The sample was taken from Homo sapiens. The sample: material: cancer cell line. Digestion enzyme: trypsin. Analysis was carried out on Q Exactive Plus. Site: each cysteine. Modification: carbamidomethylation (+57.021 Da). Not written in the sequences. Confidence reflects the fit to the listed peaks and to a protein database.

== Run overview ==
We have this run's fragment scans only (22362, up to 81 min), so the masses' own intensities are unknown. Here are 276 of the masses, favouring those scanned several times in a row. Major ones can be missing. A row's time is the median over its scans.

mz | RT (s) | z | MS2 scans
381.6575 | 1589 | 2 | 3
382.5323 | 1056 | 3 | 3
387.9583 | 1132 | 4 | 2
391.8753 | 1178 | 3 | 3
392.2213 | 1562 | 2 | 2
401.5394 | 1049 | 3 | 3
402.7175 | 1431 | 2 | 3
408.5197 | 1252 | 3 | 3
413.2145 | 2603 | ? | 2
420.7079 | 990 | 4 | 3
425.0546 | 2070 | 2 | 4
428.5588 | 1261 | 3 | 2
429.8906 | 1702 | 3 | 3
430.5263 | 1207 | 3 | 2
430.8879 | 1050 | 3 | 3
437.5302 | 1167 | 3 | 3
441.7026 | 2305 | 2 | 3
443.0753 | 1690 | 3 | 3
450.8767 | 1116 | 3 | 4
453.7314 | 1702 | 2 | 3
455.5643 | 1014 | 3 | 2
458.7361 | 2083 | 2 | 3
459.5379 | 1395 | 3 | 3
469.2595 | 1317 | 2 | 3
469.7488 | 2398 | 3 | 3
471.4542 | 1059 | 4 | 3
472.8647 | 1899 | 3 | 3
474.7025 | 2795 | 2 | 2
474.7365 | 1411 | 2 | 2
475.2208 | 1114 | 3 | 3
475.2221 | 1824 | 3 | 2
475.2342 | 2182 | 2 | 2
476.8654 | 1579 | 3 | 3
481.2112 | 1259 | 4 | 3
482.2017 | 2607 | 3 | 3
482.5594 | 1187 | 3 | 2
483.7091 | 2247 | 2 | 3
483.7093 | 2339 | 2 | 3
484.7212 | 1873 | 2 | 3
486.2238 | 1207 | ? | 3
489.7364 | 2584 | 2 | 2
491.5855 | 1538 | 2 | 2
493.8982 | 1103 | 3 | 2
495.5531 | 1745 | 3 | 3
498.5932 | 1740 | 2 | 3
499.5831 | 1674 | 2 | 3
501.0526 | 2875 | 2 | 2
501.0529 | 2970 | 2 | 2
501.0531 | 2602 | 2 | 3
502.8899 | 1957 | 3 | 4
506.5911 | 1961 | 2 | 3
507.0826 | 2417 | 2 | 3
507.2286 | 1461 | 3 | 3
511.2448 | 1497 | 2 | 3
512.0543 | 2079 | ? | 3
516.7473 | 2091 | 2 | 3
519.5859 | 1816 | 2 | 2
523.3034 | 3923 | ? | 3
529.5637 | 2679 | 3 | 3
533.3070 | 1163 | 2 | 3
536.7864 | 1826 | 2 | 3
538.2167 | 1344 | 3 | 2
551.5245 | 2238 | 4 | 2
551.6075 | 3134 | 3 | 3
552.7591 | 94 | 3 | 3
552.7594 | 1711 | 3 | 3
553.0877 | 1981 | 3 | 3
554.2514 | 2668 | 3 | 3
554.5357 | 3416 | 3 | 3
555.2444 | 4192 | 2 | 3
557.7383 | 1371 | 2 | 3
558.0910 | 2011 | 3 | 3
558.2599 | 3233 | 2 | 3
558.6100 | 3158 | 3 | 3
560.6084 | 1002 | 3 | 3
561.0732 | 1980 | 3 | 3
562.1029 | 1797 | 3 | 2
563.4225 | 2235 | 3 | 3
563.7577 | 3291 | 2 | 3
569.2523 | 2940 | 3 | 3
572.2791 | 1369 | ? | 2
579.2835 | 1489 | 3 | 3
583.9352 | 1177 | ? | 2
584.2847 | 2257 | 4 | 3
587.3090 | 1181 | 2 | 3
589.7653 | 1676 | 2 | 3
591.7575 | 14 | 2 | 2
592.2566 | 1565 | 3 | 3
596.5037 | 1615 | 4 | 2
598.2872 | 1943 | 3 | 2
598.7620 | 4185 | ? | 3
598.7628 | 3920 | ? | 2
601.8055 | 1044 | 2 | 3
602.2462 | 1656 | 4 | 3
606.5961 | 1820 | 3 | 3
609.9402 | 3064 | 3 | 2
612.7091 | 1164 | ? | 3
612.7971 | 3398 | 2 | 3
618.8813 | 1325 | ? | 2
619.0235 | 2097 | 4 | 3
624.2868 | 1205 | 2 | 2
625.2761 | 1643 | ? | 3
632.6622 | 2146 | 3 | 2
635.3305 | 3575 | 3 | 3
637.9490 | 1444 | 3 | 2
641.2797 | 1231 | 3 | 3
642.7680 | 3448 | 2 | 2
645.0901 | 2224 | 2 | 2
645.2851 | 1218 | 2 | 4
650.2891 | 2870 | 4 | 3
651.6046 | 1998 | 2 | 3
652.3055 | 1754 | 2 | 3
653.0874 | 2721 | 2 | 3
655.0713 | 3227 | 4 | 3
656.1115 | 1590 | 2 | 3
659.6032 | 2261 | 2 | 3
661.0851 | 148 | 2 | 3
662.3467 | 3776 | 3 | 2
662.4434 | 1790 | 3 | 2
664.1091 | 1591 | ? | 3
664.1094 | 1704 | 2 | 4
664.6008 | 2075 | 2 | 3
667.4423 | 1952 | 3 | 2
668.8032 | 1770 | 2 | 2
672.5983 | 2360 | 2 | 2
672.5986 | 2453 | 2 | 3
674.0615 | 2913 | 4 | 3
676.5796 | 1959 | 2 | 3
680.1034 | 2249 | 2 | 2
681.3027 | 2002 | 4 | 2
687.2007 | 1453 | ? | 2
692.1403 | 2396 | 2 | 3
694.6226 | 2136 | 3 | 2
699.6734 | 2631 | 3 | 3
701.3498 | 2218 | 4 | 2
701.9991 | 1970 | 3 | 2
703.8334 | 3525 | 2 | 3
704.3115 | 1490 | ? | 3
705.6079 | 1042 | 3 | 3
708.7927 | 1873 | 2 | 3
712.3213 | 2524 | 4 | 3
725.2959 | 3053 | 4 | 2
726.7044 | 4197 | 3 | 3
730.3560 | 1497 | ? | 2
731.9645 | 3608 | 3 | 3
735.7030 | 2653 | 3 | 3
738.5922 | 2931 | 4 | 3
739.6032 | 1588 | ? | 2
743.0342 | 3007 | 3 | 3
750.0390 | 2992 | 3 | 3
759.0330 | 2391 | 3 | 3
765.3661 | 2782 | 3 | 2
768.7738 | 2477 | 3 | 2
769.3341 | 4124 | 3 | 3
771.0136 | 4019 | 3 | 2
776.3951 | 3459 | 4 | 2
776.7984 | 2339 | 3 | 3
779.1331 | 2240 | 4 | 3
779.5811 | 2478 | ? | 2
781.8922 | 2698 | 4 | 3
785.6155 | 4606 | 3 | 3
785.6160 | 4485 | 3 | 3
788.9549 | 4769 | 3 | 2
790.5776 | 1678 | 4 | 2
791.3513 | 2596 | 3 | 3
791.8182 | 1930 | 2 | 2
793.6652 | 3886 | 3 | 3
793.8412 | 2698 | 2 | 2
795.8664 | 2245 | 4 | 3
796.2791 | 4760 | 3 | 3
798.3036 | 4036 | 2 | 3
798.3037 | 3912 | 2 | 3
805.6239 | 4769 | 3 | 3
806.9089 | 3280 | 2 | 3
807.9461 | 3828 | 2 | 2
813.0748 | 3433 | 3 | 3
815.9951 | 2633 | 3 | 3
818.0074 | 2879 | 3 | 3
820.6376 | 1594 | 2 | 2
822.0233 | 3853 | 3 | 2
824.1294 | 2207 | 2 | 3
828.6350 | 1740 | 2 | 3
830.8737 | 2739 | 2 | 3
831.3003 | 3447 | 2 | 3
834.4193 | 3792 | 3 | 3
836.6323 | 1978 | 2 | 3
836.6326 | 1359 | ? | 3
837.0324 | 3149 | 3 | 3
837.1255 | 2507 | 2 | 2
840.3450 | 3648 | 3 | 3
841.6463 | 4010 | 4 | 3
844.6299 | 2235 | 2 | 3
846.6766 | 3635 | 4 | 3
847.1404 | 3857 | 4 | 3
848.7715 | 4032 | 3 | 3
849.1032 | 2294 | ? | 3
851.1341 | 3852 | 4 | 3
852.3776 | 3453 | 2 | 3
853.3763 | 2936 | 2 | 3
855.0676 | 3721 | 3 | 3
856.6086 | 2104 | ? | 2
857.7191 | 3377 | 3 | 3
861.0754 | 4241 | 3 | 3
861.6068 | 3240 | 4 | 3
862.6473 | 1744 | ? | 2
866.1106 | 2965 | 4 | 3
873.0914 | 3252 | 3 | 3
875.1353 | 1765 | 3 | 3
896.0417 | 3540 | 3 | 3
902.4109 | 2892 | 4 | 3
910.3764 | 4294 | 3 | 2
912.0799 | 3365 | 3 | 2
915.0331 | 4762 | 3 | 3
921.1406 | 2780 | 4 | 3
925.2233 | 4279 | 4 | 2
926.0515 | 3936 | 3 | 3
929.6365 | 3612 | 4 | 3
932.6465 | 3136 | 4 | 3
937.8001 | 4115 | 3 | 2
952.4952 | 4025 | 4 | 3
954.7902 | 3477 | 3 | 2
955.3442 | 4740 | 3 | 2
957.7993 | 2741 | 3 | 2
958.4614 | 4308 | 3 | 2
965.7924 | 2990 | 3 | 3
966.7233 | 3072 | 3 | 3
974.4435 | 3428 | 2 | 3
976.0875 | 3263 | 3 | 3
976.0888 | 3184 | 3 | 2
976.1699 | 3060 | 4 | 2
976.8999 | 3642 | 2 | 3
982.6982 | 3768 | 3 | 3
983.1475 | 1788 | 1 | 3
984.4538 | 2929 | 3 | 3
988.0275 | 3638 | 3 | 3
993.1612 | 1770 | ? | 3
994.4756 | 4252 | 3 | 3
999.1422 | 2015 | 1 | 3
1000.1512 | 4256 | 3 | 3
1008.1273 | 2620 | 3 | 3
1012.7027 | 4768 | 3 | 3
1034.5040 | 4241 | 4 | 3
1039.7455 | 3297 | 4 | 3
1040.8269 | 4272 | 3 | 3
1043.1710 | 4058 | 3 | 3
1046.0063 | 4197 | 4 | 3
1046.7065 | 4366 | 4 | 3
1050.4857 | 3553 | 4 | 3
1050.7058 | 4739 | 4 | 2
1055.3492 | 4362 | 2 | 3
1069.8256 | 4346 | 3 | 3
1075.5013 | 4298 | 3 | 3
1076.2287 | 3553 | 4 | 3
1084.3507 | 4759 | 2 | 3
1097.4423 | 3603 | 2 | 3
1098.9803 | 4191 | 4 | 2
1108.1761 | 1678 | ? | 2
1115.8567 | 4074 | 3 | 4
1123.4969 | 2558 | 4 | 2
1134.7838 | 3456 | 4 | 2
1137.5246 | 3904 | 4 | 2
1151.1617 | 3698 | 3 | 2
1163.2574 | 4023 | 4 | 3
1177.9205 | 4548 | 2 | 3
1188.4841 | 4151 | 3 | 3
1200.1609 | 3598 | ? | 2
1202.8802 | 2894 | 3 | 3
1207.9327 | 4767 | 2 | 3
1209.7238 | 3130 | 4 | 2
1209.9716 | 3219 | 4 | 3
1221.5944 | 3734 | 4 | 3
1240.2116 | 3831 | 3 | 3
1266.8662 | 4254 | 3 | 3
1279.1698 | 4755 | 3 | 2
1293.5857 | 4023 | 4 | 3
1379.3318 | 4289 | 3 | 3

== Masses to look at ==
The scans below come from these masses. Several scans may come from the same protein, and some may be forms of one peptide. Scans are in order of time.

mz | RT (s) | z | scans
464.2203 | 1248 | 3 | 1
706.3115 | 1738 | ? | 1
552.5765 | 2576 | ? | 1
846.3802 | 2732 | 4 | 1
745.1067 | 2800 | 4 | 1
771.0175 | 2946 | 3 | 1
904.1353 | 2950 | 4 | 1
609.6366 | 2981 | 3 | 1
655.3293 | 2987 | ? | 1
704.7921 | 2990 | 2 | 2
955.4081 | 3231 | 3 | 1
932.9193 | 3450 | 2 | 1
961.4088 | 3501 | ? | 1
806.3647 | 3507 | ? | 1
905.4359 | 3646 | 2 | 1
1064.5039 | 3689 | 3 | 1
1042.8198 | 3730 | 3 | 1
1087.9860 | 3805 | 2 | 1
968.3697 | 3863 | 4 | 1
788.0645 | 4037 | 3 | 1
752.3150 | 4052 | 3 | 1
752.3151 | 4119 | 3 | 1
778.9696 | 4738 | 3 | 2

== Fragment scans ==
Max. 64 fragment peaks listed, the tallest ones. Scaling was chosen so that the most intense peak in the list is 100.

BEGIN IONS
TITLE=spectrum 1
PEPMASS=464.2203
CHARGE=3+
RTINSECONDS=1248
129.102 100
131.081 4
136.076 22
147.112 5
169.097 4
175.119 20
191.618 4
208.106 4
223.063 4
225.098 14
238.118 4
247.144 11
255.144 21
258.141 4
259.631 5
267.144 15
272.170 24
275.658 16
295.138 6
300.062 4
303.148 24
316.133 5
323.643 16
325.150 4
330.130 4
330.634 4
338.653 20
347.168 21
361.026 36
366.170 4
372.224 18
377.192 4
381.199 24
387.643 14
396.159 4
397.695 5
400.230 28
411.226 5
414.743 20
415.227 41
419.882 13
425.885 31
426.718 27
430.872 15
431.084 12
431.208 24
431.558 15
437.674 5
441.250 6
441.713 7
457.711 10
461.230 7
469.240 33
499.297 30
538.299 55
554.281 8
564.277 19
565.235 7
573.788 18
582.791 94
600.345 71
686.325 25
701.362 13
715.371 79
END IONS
Peak identities: y1 +R at 175.119, y2 +P at 272.170, y3 +Q at 400.230, y4 +V at 499.297, y5 +T at 600.345, y6 +D at 715.371, y7^2 +H at 426.718, b4 at 372.224, b7^2 +S[+79.9663]HD at 396.159, y8-H3PO4^2 at 461.230, y10-H3PO4^2 at 554.281, y11-H3PO4^2 at 582.791, b2-NH3 at 169.097, b3-H2O at 255.144, b5-H3PO4 at 441.250, b6-NH3^2 at 330.130, b7-H3PO4^2 at 347.168, b7-NH3^2 at 387.643, b8-H3PO4^2 at 397.695, b8-H2O^2 at 437.674, parent-H3PO4^3 at 431.558
Best match: KGSVS[+79.9663]HDTVQPR
ID confidence: good
Could also be: KGS[+79.9663]VSHDTVQPR [speculative]
Same sequence; the site is what is uncertain.

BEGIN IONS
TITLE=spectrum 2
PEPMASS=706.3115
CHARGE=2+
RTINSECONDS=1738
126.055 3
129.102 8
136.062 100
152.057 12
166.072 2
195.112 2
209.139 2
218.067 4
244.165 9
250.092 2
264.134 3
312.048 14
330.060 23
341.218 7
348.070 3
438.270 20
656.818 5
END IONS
Peak identities: y2 +PK at 244.165, y3 +P at 341.218, y4 +P at 438.270, y1-H2O at 129.102
Best match: LSM[+15.9949]EDSKS[+79.9663]PPPK
ID confidence: fair
Could also be: LSM[+15.9949]EDS[+79.9663]KSPPPK [speculative]; LS[+79.9663]M[+15.9949]EDSKSPPPK [speculative]
Same sequence; the site is what is uncertain.

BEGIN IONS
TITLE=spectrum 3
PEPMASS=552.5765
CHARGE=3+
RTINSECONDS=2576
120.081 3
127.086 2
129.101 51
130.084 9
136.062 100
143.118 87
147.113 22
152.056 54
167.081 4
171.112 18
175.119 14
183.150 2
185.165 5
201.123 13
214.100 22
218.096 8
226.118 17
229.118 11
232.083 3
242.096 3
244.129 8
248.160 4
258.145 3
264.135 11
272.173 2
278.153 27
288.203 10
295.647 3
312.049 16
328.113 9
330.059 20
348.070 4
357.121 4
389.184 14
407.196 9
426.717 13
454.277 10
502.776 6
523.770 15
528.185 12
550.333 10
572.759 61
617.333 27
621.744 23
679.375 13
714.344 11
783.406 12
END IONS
Peak identities: y1 +K at 147.113, y2 +M at 278.153, y3 +E at 407.196, y5 +PI at 617.333, y10^2 at 621.744, b2 +AV at 171.112, y1-H2O at 129.101, y1-NH3 at 130.084, y3-H2O at 389.184, y7-H3PO4 at 783.406, y10-H3PO4^2 at 572.759, a2 at 143.118, a3 at 258.145
Best match: AVDKPPS[+79.9663]PS[+79.9663]PIEMK
ID confidence: firm

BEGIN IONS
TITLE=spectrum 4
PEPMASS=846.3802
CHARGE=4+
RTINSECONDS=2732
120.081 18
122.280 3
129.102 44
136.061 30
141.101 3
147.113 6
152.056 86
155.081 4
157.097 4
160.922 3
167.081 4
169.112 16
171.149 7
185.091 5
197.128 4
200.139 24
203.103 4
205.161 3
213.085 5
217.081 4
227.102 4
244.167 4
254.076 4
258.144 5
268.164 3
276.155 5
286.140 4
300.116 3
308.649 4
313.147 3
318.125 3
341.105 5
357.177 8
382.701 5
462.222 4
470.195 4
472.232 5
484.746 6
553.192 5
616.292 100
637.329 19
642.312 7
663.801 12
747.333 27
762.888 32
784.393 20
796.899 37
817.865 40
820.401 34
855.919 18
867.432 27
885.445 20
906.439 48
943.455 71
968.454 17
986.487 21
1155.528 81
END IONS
Peak identities: y1 +K at 147.113, y2 +E at 276.155, y3^2 +E at 203.103, y4 +G at 462.222, y6 +PG at 616.292, y6^2 at 308.649, y7 +M at 747.333, y9 +PV at 943.455, y9^2 at 472.232, y11 +PD at 1155.528, y12^2 +K at 642.312, y15^2 +GIA at 762.888, y16^2 +N[+0.9840] at 820.401, y17^2 +A at 855.919, y18^2 +T at 906.439, b6 at 637.329, b7 +F at 784.393, b8 +T at 885.445, b9 +T at 986.487, y1-H2O at 129.102, y2-H2O at 258.144, b8-H2O at 867.432, b9-H2O^2 at 484.746, a2 at 171.149, int PG at 155.081, int PD-CO at 185.091, int PV at 197.128, int AK at 200.139, int PD at 213.085, int SE at 217.081, int N[+0.9840]GI at 286.140, int AN[+0.9840]GI at 357.177, Imm-F at 120.081
Best match: VVAHTEFTTS[+79.9663]SDSETAN[+0.9840]GIAKPDPVMPGGEEK
ID confidence: good

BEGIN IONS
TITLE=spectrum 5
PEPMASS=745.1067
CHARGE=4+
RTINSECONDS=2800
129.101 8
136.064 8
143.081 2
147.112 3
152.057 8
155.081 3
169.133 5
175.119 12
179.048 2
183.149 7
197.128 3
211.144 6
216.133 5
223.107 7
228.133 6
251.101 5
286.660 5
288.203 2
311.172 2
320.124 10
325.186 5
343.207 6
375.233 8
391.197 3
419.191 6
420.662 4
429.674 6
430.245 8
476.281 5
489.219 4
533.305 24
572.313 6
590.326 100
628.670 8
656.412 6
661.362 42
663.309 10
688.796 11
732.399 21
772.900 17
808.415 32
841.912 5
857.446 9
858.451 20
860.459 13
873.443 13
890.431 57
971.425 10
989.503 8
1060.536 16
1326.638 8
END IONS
Peak identities: y1 +R at 175.119, y2 +I at 288.203, y3 +S at 375.233, y4 +T at 476.281, y5 +G at 533.305, y6 +G at 590.326, y7 +A at 661.362, y8 +A at 732.399, y10 +GA at 860.459, y11 +E at 989.503, y12 +A at 1060.536, y14 +HE at 1326.638, y17^2 +VQE at 841.912, y18^2 +P at 890.431, b2 +SK at 216.133, b7^2 at 429.674, b8 +L at 971.425, y6-H2O at 572.313, y6-H2O^2 at 286.660, b3-H2O^2 at 143.081, b6-H3PO4 at 663.309, b7-H2O^2 at 420.662, b8-H3PO4 at 873.443, int PV-CO at 169.133, int PL-CO at 183.149, int PV at 197.128, int PL at 211.144, int SY-CO at 223.107, int LN at 228.133, int SY at 251.101, int NPV at 311.172, int LNP at 325.186
Best match: SKSYNT[+79.9663]PLLNPVQEHEAEGAAAGGTSIR
ID confidence: fair
Could also be: SKS[+79.9663]YNTPLLNPVQEHEAEGAAAGGTSIR [speculative]; S[+79.9663]KSYNTPLLNPVQEHEAEGAAAGGTSIR [speculative]
Same sequence; the site is what is uncertain.

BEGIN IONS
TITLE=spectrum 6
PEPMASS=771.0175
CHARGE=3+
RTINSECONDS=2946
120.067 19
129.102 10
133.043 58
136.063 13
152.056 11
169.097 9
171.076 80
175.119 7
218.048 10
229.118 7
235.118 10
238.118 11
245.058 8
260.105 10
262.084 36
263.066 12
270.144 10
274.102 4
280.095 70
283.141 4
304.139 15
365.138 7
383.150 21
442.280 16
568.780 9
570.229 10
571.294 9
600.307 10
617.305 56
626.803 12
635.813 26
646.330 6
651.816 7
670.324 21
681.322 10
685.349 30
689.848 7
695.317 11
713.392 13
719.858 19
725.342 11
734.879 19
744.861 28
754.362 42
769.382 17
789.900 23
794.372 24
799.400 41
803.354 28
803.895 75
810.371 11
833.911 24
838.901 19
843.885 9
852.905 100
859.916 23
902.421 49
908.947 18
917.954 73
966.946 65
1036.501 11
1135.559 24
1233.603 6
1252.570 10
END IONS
Peak identities: y1 +T at 120.067, y2 +C at 280.095, b2 +AP at 169.097, b11 at 1252.570, b12^2 +H at 695.317, b14^2 +SE at 803.354, b16^2 +VV at 902.421, b17^2 +E at 966.946, y2-H2O at 262.084, b3-H3PO4 at 238.118, b6-H3PO4 at 571.294, b12-H3PO4^2 at 646.330, b13-H3PO4^2 at 689.848, b14-H3PO4^2 at 754.362, b15-H3PO4^2 at 803.895, b15-H2O^2 at 843.885, b17-H3PO4^2 at 917.954, int EV at 229.118, int PH at 235.118, int VC at 260.105, Imm-C(cam) at 133.043
Best match: APS[+79.9663]PHVVQENLHSEVVEVCT
ID confidence: firm

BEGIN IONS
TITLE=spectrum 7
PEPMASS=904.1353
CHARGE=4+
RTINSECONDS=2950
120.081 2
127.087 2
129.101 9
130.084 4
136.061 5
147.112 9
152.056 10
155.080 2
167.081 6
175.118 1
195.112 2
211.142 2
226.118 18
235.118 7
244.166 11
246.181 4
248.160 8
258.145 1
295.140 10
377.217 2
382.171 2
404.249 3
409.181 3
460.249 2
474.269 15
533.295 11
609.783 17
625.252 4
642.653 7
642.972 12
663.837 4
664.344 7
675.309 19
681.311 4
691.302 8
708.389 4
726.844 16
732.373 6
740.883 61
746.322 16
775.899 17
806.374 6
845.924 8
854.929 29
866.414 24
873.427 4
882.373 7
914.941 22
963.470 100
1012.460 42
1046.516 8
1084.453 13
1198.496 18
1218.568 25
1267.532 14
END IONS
Peak identities: y1 +K at 147.112, y2 +T at 248.160, y4 +GV at 404.249, y5 +E at 533.295, y11 at 1218.568, y11^2 at 609.783, y13^2 +PH at 726.844, y18^2 at 1012.460, y18^3 at 675.309, b8 at 882.373, b10 +MA at 1084.453, b11 +N at 1198.496, y1-H2O at 129.101, y1-NH3 at 130.084, y5-H2O^2 at 258.145, y16-H3PO4^2 at 866.414, y17-H3PO4^2 at 914.941, y18-H3PO4^2 at 963.470, int PP at 195.112, int PL at 211.142, int PQ at 226.118, int PH at 235.118
Best match: TPQMHGTEMANS[+79.9663]PQPPPLS[+79.9663]PHPCDVVDEGVTK
ID confidence: good

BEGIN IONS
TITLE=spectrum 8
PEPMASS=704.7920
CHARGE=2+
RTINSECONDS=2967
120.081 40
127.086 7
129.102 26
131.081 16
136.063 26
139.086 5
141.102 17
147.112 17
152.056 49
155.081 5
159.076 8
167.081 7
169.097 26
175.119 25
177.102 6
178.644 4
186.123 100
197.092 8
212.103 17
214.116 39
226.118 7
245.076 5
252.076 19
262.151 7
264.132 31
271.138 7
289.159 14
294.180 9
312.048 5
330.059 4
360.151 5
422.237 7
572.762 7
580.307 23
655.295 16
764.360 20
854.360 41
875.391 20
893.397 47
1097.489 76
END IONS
Peak identities: y1 +K at 147.112, y2 +F at 294.180, y4 +GA at 422.237, y6 +TG at 580.307, b2 +NV at 214.116, b3 +G at 271.138, y1-H2O at 129.102, y8-H3PO4 at 764.360, y9-H3PO4 at 893.397, y11-H3PO4 at 1097.489, b2-NH3 at 197.092, a2 at 186.123, int TG-CO at 131.081, int TG at 159.076, Imm-F at 120.081
Best match: NVGFES[+79.9663]DTGGAFK
ID confidence: firm

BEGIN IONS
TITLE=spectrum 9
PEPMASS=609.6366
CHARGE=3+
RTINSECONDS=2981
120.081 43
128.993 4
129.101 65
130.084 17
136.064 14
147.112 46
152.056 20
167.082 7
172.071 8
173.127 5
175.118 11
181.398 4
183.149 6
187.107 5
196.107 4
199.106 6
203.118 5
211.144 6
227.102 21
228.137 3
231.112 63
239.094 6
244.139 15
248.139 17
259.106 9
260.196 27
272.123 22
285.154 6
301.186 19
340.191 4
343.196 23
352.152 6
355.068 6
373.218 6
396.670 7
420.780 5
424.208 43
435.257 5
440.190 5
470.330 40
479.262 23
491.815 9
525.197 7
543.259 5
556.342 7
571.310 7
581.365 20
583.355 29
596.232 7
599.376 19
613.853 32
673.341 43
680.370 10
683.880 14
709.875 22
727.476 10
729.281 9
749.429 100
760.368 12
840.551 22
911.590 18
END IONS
Peak identities: y1 +K at 147.112, y2 +I at 260.196, y4 +PI at 470.330, y5 +E at 599.376, y6 +K at 727.476, y7 +L at 840.551, y7^2 at 420.780, y8 +A at 911.590, y9^2 +A at 491.815, y10^2 +E at 556.342, y11^2 +D at 613.853, y1-H2O at 129.101, y1-NH3 at 130.084, y5-H2O at 581.365, y13-H3PO4^2 at 683.880, b2-NH3 at 259.106, a2 at 248.139, int EAA at 272.123, Imm-F at 120.081
Best match: QFSS[+79.9663]ADEAALKEPIIK
ID confidence: good
Could also be: QFS[+79.9663]SADEAALKEPIIK [speculative]
Same sequence; the site is what is uncertain.

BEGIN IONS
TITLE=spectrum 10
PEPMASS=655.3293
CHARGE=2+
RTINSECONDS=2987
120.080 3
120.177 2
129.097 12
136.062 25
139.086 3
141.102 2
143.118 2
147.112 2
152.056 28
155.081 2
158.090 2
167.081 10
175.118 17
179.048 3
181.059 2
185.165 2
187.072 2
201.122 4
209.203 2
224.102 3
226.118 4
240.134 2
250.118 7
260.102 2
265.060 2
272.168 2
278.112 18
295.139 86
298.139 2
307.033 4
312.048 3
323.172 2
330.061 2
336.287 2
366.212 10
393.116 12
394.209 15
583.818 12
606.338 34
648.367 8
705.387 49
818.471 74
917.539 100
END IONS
Peak identities: y1 +R at 175.118, y6 at 648.367, y7 +G at 705.387, y8 +L at 818.471, y9 +V at 917.539, b2 +S[+79.9663]P at 265.060, b3 +Q at 393.116, y1-NH3 at 158.090, b2-H3PO4 at 167.081, b3-H3PO4 at 295.139, b4-H3PO4 at 394.209, parent-H3PO4^2 at 606.338, int SL at 201.122, int PQ at 226.118
Best match: S[+79.9663]PQVLGSSLSVR
ID confidence: firm

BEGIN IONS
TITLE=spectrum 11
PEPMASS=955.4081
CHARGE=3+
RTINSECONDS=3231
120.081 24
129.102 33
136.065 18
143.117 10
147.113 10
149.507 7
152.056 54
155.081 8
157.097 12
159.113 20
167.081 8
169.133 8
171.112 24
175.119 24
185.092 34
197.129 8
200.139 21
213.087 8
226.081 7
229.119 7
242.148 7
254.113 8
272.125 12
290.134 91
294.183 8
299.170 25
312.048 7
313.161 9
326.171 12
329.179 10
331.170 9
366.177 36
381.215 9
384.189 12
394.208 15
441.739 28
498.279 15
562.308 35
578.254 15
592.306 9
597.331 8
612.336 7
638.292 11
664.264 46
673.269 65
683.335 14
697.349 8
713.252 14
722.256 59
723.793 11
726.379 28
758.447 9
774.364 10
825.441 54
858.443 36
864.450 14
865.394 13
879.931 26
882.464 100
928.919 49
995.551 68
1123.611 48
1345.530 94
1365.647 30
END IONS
Peak identities: y1 +R at 175.119, b2 +KA at 200.139, b6 at 597.331, b6^2 at 299.170, b7 +E at 726.379, b8 +V at 825.441, b9 +G at 882.464, b9^2 at 441.739, b10 +I at 995.551, b10^2 at 498.279, b11 +Q at 1123.611, b11^2 at 562.308, b24^2 at 1345.530, y3-H3PO4 at 331.170, y12-H3PO4^2 at 722.256, b4-NH3 at 384.189, b9-H2O at 864.450, int VG-CO at 129.102, int GI-CO at 143.117, int VG at 157.097, int PV-CO at 169.133, int GI at 171.112, int PV at 197.129, int VE at 229.119, int IQ at 242.148, int PVE at 326.171, int QVT at 329.179
Best match: KASNPVEVGIQVTPEDDDCLS[+79.9663]TSS[+79.9663]R
ID confidence: speculative
Could also be: KASNPVEVGIQVTPEDDDCLS[+79.9663]TS[+79.9663]SR [speculative]; KASNPVEVGIQVTPEDDDCLS[+79.9663]T[+79.9663]SSR [speculative]; KASNPVEVGIQVTPEDDDCLST[+79.9663]SS[+79.9663]R [speculative]
Same sequence; the site is what is uncertain.

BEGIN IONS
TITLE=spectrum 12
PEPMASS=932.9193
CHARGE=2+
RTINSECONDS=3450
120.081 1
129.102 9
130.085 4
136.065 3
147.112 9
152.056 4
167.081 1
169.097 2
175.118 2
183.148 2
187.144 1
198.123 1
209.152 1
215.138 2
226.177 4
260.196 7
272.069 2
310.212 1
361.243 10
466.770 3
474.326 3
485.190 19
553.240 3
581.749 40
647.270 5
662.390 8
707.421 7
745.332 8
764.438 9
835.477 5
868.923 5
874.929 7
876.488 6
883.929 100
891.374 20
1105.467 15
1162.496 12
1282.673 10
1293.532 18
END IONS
Peak identities: y1 +K at 147.112, y2 +L at 260.196, y3 +T at 361.243, y4 +I at 474.326, y6 +GM at 662.390, y8 +VD at 876.488, y12 at 1282.673, y1-H2O at 129.102, y1-NH3 at 130.085, b2-H3PO4 at 272.069, b4-H3PO4 at 485.190, b8-H3PO4 at 891.374, b10-H3PO4 at 1105.467, b10-H3PO4^2 at 553.240, b11-H3PO4 at 1162.496, b11-H3PO4^2 at 581.749, b12-H3PO4 at 1293.532, b12-H3PO4^2 at 647.270, parent-H3PO4^2 at 883.929, int IT-CO at 187.144, int IT at 215.138
Best match: [+42.0106]-S[+79.9663]CGRPPPDVDGMITLK
ID confidence: firm

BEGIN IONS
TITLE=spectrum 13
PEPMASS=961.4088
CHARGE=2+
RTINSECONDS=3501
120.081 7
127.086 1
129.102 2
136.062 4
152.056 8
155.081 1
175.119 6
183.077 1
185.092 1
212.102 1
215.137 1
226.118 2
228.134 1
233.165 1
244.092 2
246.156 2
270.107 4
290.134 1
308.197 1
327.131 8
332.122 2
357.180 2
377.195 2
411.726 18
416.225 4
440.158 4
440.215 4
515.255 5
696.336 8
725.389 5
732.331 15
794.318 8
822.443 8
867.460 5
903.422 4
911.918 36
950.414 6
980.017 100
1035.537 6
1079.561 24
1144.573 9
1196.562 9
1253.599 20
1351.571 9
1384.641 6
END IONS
Peak identities: y1 +R at 175.119, y2 +A at 246.156, y3 +M at 377.195, y6 +PEE at 732.331, y12 at 1351.571, b2 +GP at 155.081, b3 +G at 212.102, b4 +D at 327.131, b5 +L at 440.215, y11-H3PO4 at 1196.562, y12-H3PO4 at 1253.599, y13-H3PO4 at 1384.641, a2 at 127.086, int PGD at 270.107
Best match: GPGDLMGPQGLS[+79.9663]PEEMAR
ID confidence: firm

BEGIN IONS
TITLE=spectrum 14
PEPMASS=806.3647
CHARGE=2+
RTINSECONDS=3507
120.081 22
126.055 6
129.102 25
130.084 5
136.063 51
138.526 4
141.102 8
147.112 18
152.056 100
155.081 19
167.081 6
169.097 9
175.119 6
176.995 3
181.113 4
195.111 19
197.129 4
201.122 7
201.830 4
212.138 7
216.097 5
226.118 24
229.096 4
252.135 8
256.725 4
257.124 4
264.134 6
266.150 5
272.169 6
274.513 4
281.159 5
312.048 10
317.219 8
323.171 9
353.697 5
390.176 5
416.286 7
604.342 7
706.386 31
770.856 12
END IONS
Peak identities: y1 +K at 147.112, y3 +GL at 317.219, y4 +V at 416.286, y6 +GM at 604.342, b2 +AP at 169.097, b3 +G at 226.118, y1-H2O at 129.102, y1-NH3 at 130.084, a2 at 141.102
Best match: APGMNS[+79.9663]LEQGMVGLK
ID confidence: firm

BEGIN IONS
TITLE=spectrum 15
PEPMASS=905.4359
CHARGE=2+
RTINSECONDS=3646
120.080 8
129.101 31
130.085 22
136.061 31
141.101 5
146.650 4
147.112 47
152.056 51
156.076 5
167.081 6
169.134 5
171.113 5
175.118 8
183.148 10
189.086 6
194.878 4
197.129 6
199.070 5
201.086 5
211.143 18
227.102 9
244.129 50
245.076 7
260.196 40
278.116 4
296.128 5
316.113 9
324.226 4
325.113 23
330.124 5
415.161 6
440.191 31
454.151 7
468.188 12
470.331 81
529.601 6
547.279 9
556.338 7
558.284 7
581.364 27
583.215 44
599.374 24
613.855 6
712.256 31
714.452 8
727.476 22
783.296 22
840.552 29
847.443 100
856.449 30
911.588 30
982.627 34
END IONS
Relative to scan 9, the neutral mass is about 17.03 Da lighter. Recurring here: scan 9's y1, y2, y4, y5, y7, y8, y10^2 and y11^2.
Peak identities: y1 +K at 147.112, y2 +I at 260.196, y4 +PI at 470.331, y5 +E at 599.374, y7 +LK at 840.552, y8 +A at 911.588, y9 +A at 982.627, y10^2 +E at 556.338, y11^2 +D at 613.855, y1-H2O at 129.101, y1-NH3 at 130.085, y5-H2O at 581.364, b4-H3PO4 at 415.161, parent-H3PO4^2 at 856.449, int PI-CO at 183.148, int EA at 201.086, int PI at 211.143, int EP at 227.102, int DE at 245.076, int ADE at 316.113, int PII at 324.226, Imm-F at 120.080
Best match: [-17.0265]-QFSS[+79.9663]ADEAALKEPIIK
ID confidence: fair
Could also be: [-17.0265]-QFS[+79.9663]SADEAALKEPIIK [speculative]
Same sequence; the site is what is uncertain.

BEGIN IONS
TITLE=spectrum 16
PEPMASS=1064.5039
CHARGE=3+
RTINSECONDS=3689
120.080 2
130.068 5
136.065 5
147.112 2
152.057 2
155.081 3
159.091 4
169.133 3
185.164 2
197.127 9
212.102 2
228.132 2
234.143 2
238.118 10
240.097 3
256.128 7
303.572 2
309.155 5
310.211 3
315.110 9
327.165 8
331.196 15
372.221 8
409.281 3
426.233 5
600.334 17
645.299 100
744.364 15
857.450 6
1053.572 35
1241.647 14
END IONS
Peak identities: y1 +K at 147.112, y2 +S at 234.143, y3 +P at 331.196, y6 +PGC at 645.299, y7 +V at 744.364, y8 +L at 857.450, y10 +PV at 1053.572, y12 +TS at 1241.647, b2-H2O at 240.097, int PG at 155.081, int PV-CO at 169.133, int PV at 197.127, int PGT-H2O at 238.118, int PGT at 256.128, int PVL at 310.211, int PGC at 315.110, int PGTA at 327.165, int PVLV at 409.281, int PGTAV at 426.233, Imm-W at 159.091
Best match: QEKADTQDEWT[+79.9663]PGTAVLTSPVLVPGCPSK
ID confidence: fair
Could also be: QEKADTQDEWTPGT[+79.9663]AVLTSPVLVPGCPSK [speculative]; QEKADT[+79.9663]QDEWTPGTAVLTSPVLVPGCPSK [speculative]
Same sequence; the site is what is uncertain.

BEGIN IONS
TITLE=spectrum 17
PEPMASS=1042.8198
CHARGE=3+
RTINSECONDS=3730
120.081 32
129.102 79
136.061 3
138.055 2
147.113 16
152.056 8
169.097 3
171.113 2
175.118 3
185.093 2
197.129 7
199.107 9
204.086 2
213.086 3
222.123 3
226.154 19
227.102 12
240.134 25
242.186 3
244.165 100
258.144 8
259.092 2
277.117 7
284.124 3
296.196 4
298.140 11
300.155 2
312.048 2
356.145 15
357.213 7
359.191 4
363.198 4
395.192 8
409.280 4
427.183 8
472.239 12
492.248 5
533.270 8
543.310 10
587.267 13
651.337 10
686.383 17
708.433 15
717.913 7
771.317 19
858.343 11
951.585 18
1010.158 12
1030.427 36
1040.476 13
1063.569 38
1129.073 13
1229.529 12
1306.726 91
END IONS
Peak identities: y1 +K at 147.113, y2 +P at 244.165, y3 +D at 359.191, y5 +AL at 543.310, y9 at 951.585, y12 +PEE at 1306.726, y13^2 +K at 717.913, b2 +KL at 242.186, b3 +D at 357.213, b4 +D at 472.239, b5 +D at 587.267, y1-H2O at 129.102, y2-H2O at 226.154, b7-H2O at 771.317, b8-H3PO4 at 858.343, parent-H3PO4^3 at 1010.158, int PS at 185.093, int PV at 197.129, int PE-CO at 199.107, int DP at 213.086, int PE at 227.102, int EK-H2O at 240.134, int EK at 258.144, int EE at 259.092, int FE at 277.117, int PVV at 296.196, int ALD at 300.155, int PEE at 356.145, int PVVL at 409.280, int PEEPVV at 651.337, Imm-F at 120.081
Best match: KLDDDSDS[+79.9663]PSFFEEKPEEPVVLALDPK
ID confidence: tentative
Could also be: KLDDDS[+79.9663]DSPSFFEEKPEEPVVLALDPK [speculative]; KLDDDSDSPS[+79.9663]FFEEKPEEPVVLALDPK [speculative]
Same sequence; the site is what is uncertain.

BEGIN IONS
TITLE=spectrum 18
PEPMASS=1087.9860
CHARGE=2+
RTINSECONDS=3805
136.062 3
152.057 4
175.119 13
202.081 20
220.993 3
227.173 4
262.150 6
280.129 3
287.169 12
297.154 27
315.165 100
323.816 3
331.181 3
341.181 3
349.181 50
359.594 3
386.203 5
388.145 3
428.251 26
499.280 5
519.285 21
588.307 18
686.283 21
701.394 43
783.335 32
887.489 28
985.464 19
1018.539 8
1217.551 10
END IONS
Peak identities: y1 +R at 175.119, y2 +S at 262.150, y3 +S at 349.181, y5 +GI at 519.285, y6 +S[+79.9663] at 686.283, y9 +SVI at 985.464, y11 +TM at 1217.551, b2 +NS at 202.081, b3 +L at 315.165, b4 +L at 428.251, b5 +A at 499.280, y6-H3PO4 at 588.307, y7-H3PO4 at 701.394, y9-H3PO4 at 887.489, y10-H3PO4 at 1018.539, b3-H2O at 297.154, a3 at 287.169, int LL at 227.173
Best match: NSLLAGGDDDTMSVIS[+79.9663]GISSR
ID confidence: good

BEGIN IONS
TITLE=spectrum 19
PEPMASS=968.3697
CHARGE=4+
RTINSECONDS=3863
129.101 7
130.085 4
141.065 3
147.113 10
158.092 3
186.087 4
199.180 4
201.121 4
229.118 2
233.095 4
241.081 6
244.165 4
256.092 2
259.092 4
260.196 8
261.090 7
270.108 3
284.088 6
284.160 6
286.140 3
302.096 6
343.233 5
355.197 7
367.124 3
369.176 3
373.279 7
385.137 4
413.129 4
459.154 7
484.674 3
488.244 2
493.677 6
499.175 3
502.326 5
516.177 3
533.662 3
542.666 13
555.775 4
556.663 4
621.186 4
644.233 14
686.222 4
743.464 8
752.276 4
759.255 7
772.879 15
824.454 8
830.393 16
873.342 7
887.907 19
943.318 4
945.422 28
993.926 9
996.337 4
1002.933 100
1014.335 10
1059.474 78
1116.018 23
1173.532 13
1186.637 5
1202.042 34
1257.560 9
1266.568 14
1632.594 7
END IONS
Peak identities: y1 +K at 147.113, y2 +I at 260.196, y3 +L at 373.279, y4 +E at 502.326, y6 +QL at 743.464, y10 at 1186.637, y13^2 +NED at 772.879, y14^2 +D at 830.393, y15^2 +D at 887.907, y16^2 +D at 945.422, y17^2 +D at 1002.933, y18^2 +L at 1059.474, y19^2 +L at 1116.018, y20^2 +D at 1173.532, y21^2 +G at 1202.042, y22^2 +E at 1266.568, b2 +ME at 261.090, y1-H2O at 129.101, y1-NH3 at 130.085, y17-H2O^2 at 993.926, y22-H2O^2 at 1257.560, b4-H3PO4 at 459.154, b5-H3PO4 at 516.177, b7-H3PO4 at 644.233, b8-H3PO4 at 759.255, a2 at 233.095, int GGA at 186.087, int DL-CO at 201.121, int DL at 229.118, int EE-H2O at 241.081, int EE at 259.092, int GDL at 286.140, int ADD at 302.096
Best match: MES[+79.9663]EGGADDS[+79.9663]AEEGDLLDDDDNEDRGDDQLELIK
ID confidence: firm

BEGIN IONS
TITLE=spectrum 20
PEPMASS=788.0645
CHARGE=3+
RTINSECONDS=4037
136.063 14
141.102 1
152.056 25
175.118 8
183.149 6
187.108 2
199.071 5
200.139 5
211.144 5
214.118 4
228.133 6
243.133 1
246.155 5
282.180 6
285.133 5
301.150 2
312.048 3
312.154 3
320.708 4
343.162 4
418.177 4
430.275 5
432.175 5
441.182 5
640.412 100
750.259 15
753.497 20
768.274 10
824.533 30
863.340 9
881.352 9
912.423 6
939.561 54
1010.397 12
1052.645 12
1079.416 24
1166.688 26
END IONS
Peak identities: y1 +R at 175.118, y2 +A at 246.155, y4 +AI at 430.275, y6 +PL at 640.412, y6^2 at 320.708, y7 +I at 753.497, y8 +A at 824.533, y9 +D at 939.561, y10 +L at 1052.645, y11 +N at 1166.688, b2 +HF at 285.133, b7 at 768.274, b8 +I at 881.352, b8^2 at 441.182, b9 +E at 1010.397, b7-H2O at 750.259, b8-H2O at 863.340, b8-H2O^2 at 432.175, b9-H3PO4 at 912.423, b10-H2O at 1079.416, int IP-CO at 183.149, int SV at 187.108, int NL-CO at 200.139, int IP at 211.144, int VN at 214.118, int NL at 228.133, int IE at 243.133, int AIP at 282.180, int SVN at 301.150, int NLD at 343.162
Best match: HFSS[+79.9663]AGTIESVNLDAIPLAIAR
ID confidence: tentative
Could also be: HFS[+79.9663]SAGTIESVNLDAIPLAIAR [tentative]
Same sequence; the site is what is uncertain.

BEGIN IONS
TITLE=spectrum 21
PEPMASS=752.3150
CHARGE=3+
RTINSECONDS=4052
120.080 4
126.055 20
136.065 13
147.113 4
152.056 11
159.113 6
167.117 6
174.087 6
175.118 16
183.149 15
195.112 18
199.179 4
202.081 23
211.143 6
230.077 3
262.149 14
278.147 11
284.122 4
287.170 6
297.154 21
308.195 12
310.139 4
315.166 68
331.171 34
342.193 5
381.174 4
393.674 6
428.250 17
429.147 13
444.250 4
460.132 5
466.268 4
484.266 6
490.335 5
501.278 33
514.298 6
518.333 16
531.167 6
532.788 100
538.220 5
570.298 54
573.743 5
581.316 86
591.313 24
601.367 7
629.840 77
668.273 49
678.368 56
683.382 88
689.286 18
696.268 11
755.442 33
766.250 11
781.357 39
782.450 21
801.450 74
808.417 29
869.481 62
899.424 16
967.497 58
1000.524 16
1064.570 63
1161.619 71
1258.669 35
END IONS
Compared with scan 18, this peptide measures about 79.97 Da heavier. The peaks in common include scan 18's b2, b3, b4, y1 and y2. Moved by the same mass: that scan's y3 to 429.147, y6 to 766.250.
Peak identities: y1 +R at 175.118, y2 +S at 262.149, y3 +S[+79.9663] at 429.147, y6 +S[+79.9663]GI at 766.250, b2 +NS at 202.081, b3 +L at 315.166, b4 +L at 428.250, y3-H3PO4 at 331.171, y4-H3PO4 at 444.250, y5-H3PO4 at 501.278, y6-H3PO4 at 668.273, y7-H3PO4 at 781.357, b3-H2O at 297.154, a2 at 174.087, a3 at 287.170, int GGD at 230.077
Best match: NSLLAGGDDDTMSVIS[+79.9663]GIS[+79.9663]SR
ID confidence: good

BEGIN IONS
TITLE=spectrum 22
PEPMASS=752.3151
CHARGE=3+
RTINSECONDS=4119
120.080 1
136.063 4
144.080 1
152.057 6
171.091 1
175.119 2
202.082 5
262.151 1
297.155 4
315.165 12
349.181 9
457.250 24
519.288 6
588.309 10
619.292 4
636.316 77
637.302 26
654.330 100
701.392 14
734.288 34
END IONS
The same precursor as scan 21. A modification may sit on another residue here, which would move the fragments between the two sites. Shared peaks include scan 21's b2, b3, y1 and y2.
Peak identities: y1 +R at 175.119, y2 +S at 262.151, y3 +S at 349.181, y5 +GI at 519.288, b2 +NS at 202.082, b3 +L at 315.165, y6-H3PO4 at 588.309, y7-H3PO4 at 701.392, b3-H2O at 297.155
Best match: NSLLAGGDDDTMS[+79.9663]VIS[+79.9663]GISSR
ID confidence: tentative
Could also be: NSLLAGGDDDT[+79.9663]MSVIS[+79.9663]GISSR [speculative]
Same sequence; the site is what is uncertain.

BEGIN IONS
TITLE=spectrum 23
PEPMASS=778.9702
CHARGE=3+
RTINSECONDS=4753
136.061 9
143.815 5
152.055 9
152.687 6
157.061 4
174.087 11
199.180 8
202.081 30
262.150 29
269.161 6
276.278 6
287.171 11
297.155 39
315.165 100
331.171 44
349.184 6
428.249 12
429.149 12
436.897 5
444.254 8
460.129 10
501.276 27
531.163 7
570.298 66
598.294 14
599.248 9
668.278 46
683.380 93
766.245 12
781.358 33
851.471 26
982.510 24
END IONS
Compared with scan 21, this peptide measures about 79.97 Da heavier. The peaks in common include scan 21's b2, b3, b4, y2, y3 and y6.
Peak identities: y2 +SR at 262.150, y3 +S[+79.9663] at 429.149, y5 +GI at 599.248, y6 +S[+79.9663] at 766.245, b2 +NS at 202.081, b3 +L at 315.165, b4 +L at 428.249, y3-H3PO4 at 331.171, y4-H3PO4 at 444.254, y5-H3PO4 at 501.276, y6-H3PO4 at 668.278, y7-H3PO4 at 781.358, b3-H2O at 297.155, a2 at 174.087, a3 at 287.171
Best match: NSLLAGGDDDTMS[+79.9663]VIS[+79.9663]GIS[+79.9663]SR
ID confidence: fair
Could also be: NSLLAGGDDDT[+79.9663]MSVIS[+79.9663]GIS[+79.9663]SR [speculative]; NSLLAGGDDDTMS[+79.9663]VIS[+79.9663]GISS[+79.9663]R [speculative]
Same sequence; the site is what is uncertain.

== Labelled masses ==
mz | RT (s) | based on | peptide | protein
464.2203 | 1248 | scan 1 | KGSVS[+79.9663]HDTVQPR (site uncertain) | REPS1
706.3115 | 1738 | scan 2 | LSM[+15.9949]EDSKS[+79.9663]PPPK (site uncertain) | RPRD1B
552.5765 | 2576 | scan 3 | AVDKPPS[+79.9663]PS[+79.9663]PIEMK | BCL11A
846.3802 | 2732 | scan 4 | VVAHTEFTTS[+79.9663]SDSETAN[+0.9840]GIAKPDPVMPGGEEK | CRACD
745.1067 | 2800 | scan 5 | SKSYNT[+79.9663]PLLNPVQEHEAEGAAAGGTSIR (site uncertain) | PRR5
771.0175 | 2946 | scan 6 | APS[+79.9663]PHVVQENLHSEVVEVCT | MYCBP2
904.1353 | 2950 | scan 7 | TPQMHGTEMANS[+79.9663]PQPPPLS[+79.9663]PHPCDVVDEGVTK | MED13
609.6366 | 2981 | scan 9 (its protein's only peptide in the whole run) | QFSS[+79.9663]ADEAALKEPIIK (site uncertain) | MCCC2 (rests on one peptide)
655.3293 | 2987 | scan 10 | S[+79.9663]PQVLGSSLSVR | BCL9L
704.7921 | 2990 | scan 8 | NVGFES[+79.9663]DTGGAFK | NUP50
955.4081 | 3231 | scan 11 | KASNPVEVGIQVTPEDDDCLS[+79.9663]TSS[+79.9663]R (only a guess) | BCL11A, if the peptide is right
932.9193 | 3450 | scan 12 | [+42.0106]-S[+79.9663]CGRPPPDVDGMITLK | SRSF8
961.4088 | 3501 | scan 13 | GPGDLMGPQGLS[+79.9663]PEEMAR | BCL9L
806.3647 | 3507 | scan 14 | APGMNS[+79.9663]LEQGMVGLK | YTHDF1
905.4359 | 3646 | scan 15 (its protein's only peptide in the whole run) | [-17.0265]-QFSS[+79.9663]ADEAALKEPIIK (site uncertain) | MCCC2 (rests on one peptide)
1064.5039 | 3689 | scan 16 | QEKADTQDEWT[+79.9663]PGTAVLTSPVLVPGCPSK (site uncertain) | MBD1
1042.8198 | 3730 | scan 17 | KLDDDSDS[+79.9663]PSFFEEKPEEPVVLALDPK (site uncertain) | ADNP
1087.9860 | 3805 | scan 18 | NSLLAGGDDDTMSVIS[+79.9663]GISSR | STAG2
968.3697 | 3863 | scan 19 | MES[+79.9663]EGGADDS[+79.9663]AEEGDLLDDDDNEDRGDDQLELIK | HNRNPC
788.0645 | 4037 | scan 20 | HFSS[+79.9663]AGTIESVNLDAIPLAIAR (site uncertain) | CRACD
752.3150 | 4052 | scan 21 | NSLLAGGDDDTMSVIS[+79.9663]GIS[+79.9663]SR | STAG2
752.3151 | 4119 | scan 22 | NSLLAGGDDDTMS[+79.9663]VIS[+79.9663]GISSR (site uncertain) | STAG2
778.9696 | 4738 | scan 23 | NSLLAGGDDDTMS[+79.9663]VIS[+79.9663]GIS[+79.9663]SR (site uncertain) | STAG2

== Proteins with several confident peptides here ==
- Scans 4 and 20: 2 peptides of Capping protein-inhibiting regulator of actin dynamics (CRACD, Q6ZU35). These scans cover residues 130-151 and 810-841 of its 1233 residues.
- Scans 10 and 13: 2 peptides of B-cell CLL/lymphoma 9-like protein (BCL9L, Q86UU0). These scans cover residues 802-819 and 975-986 of its 1499 residues.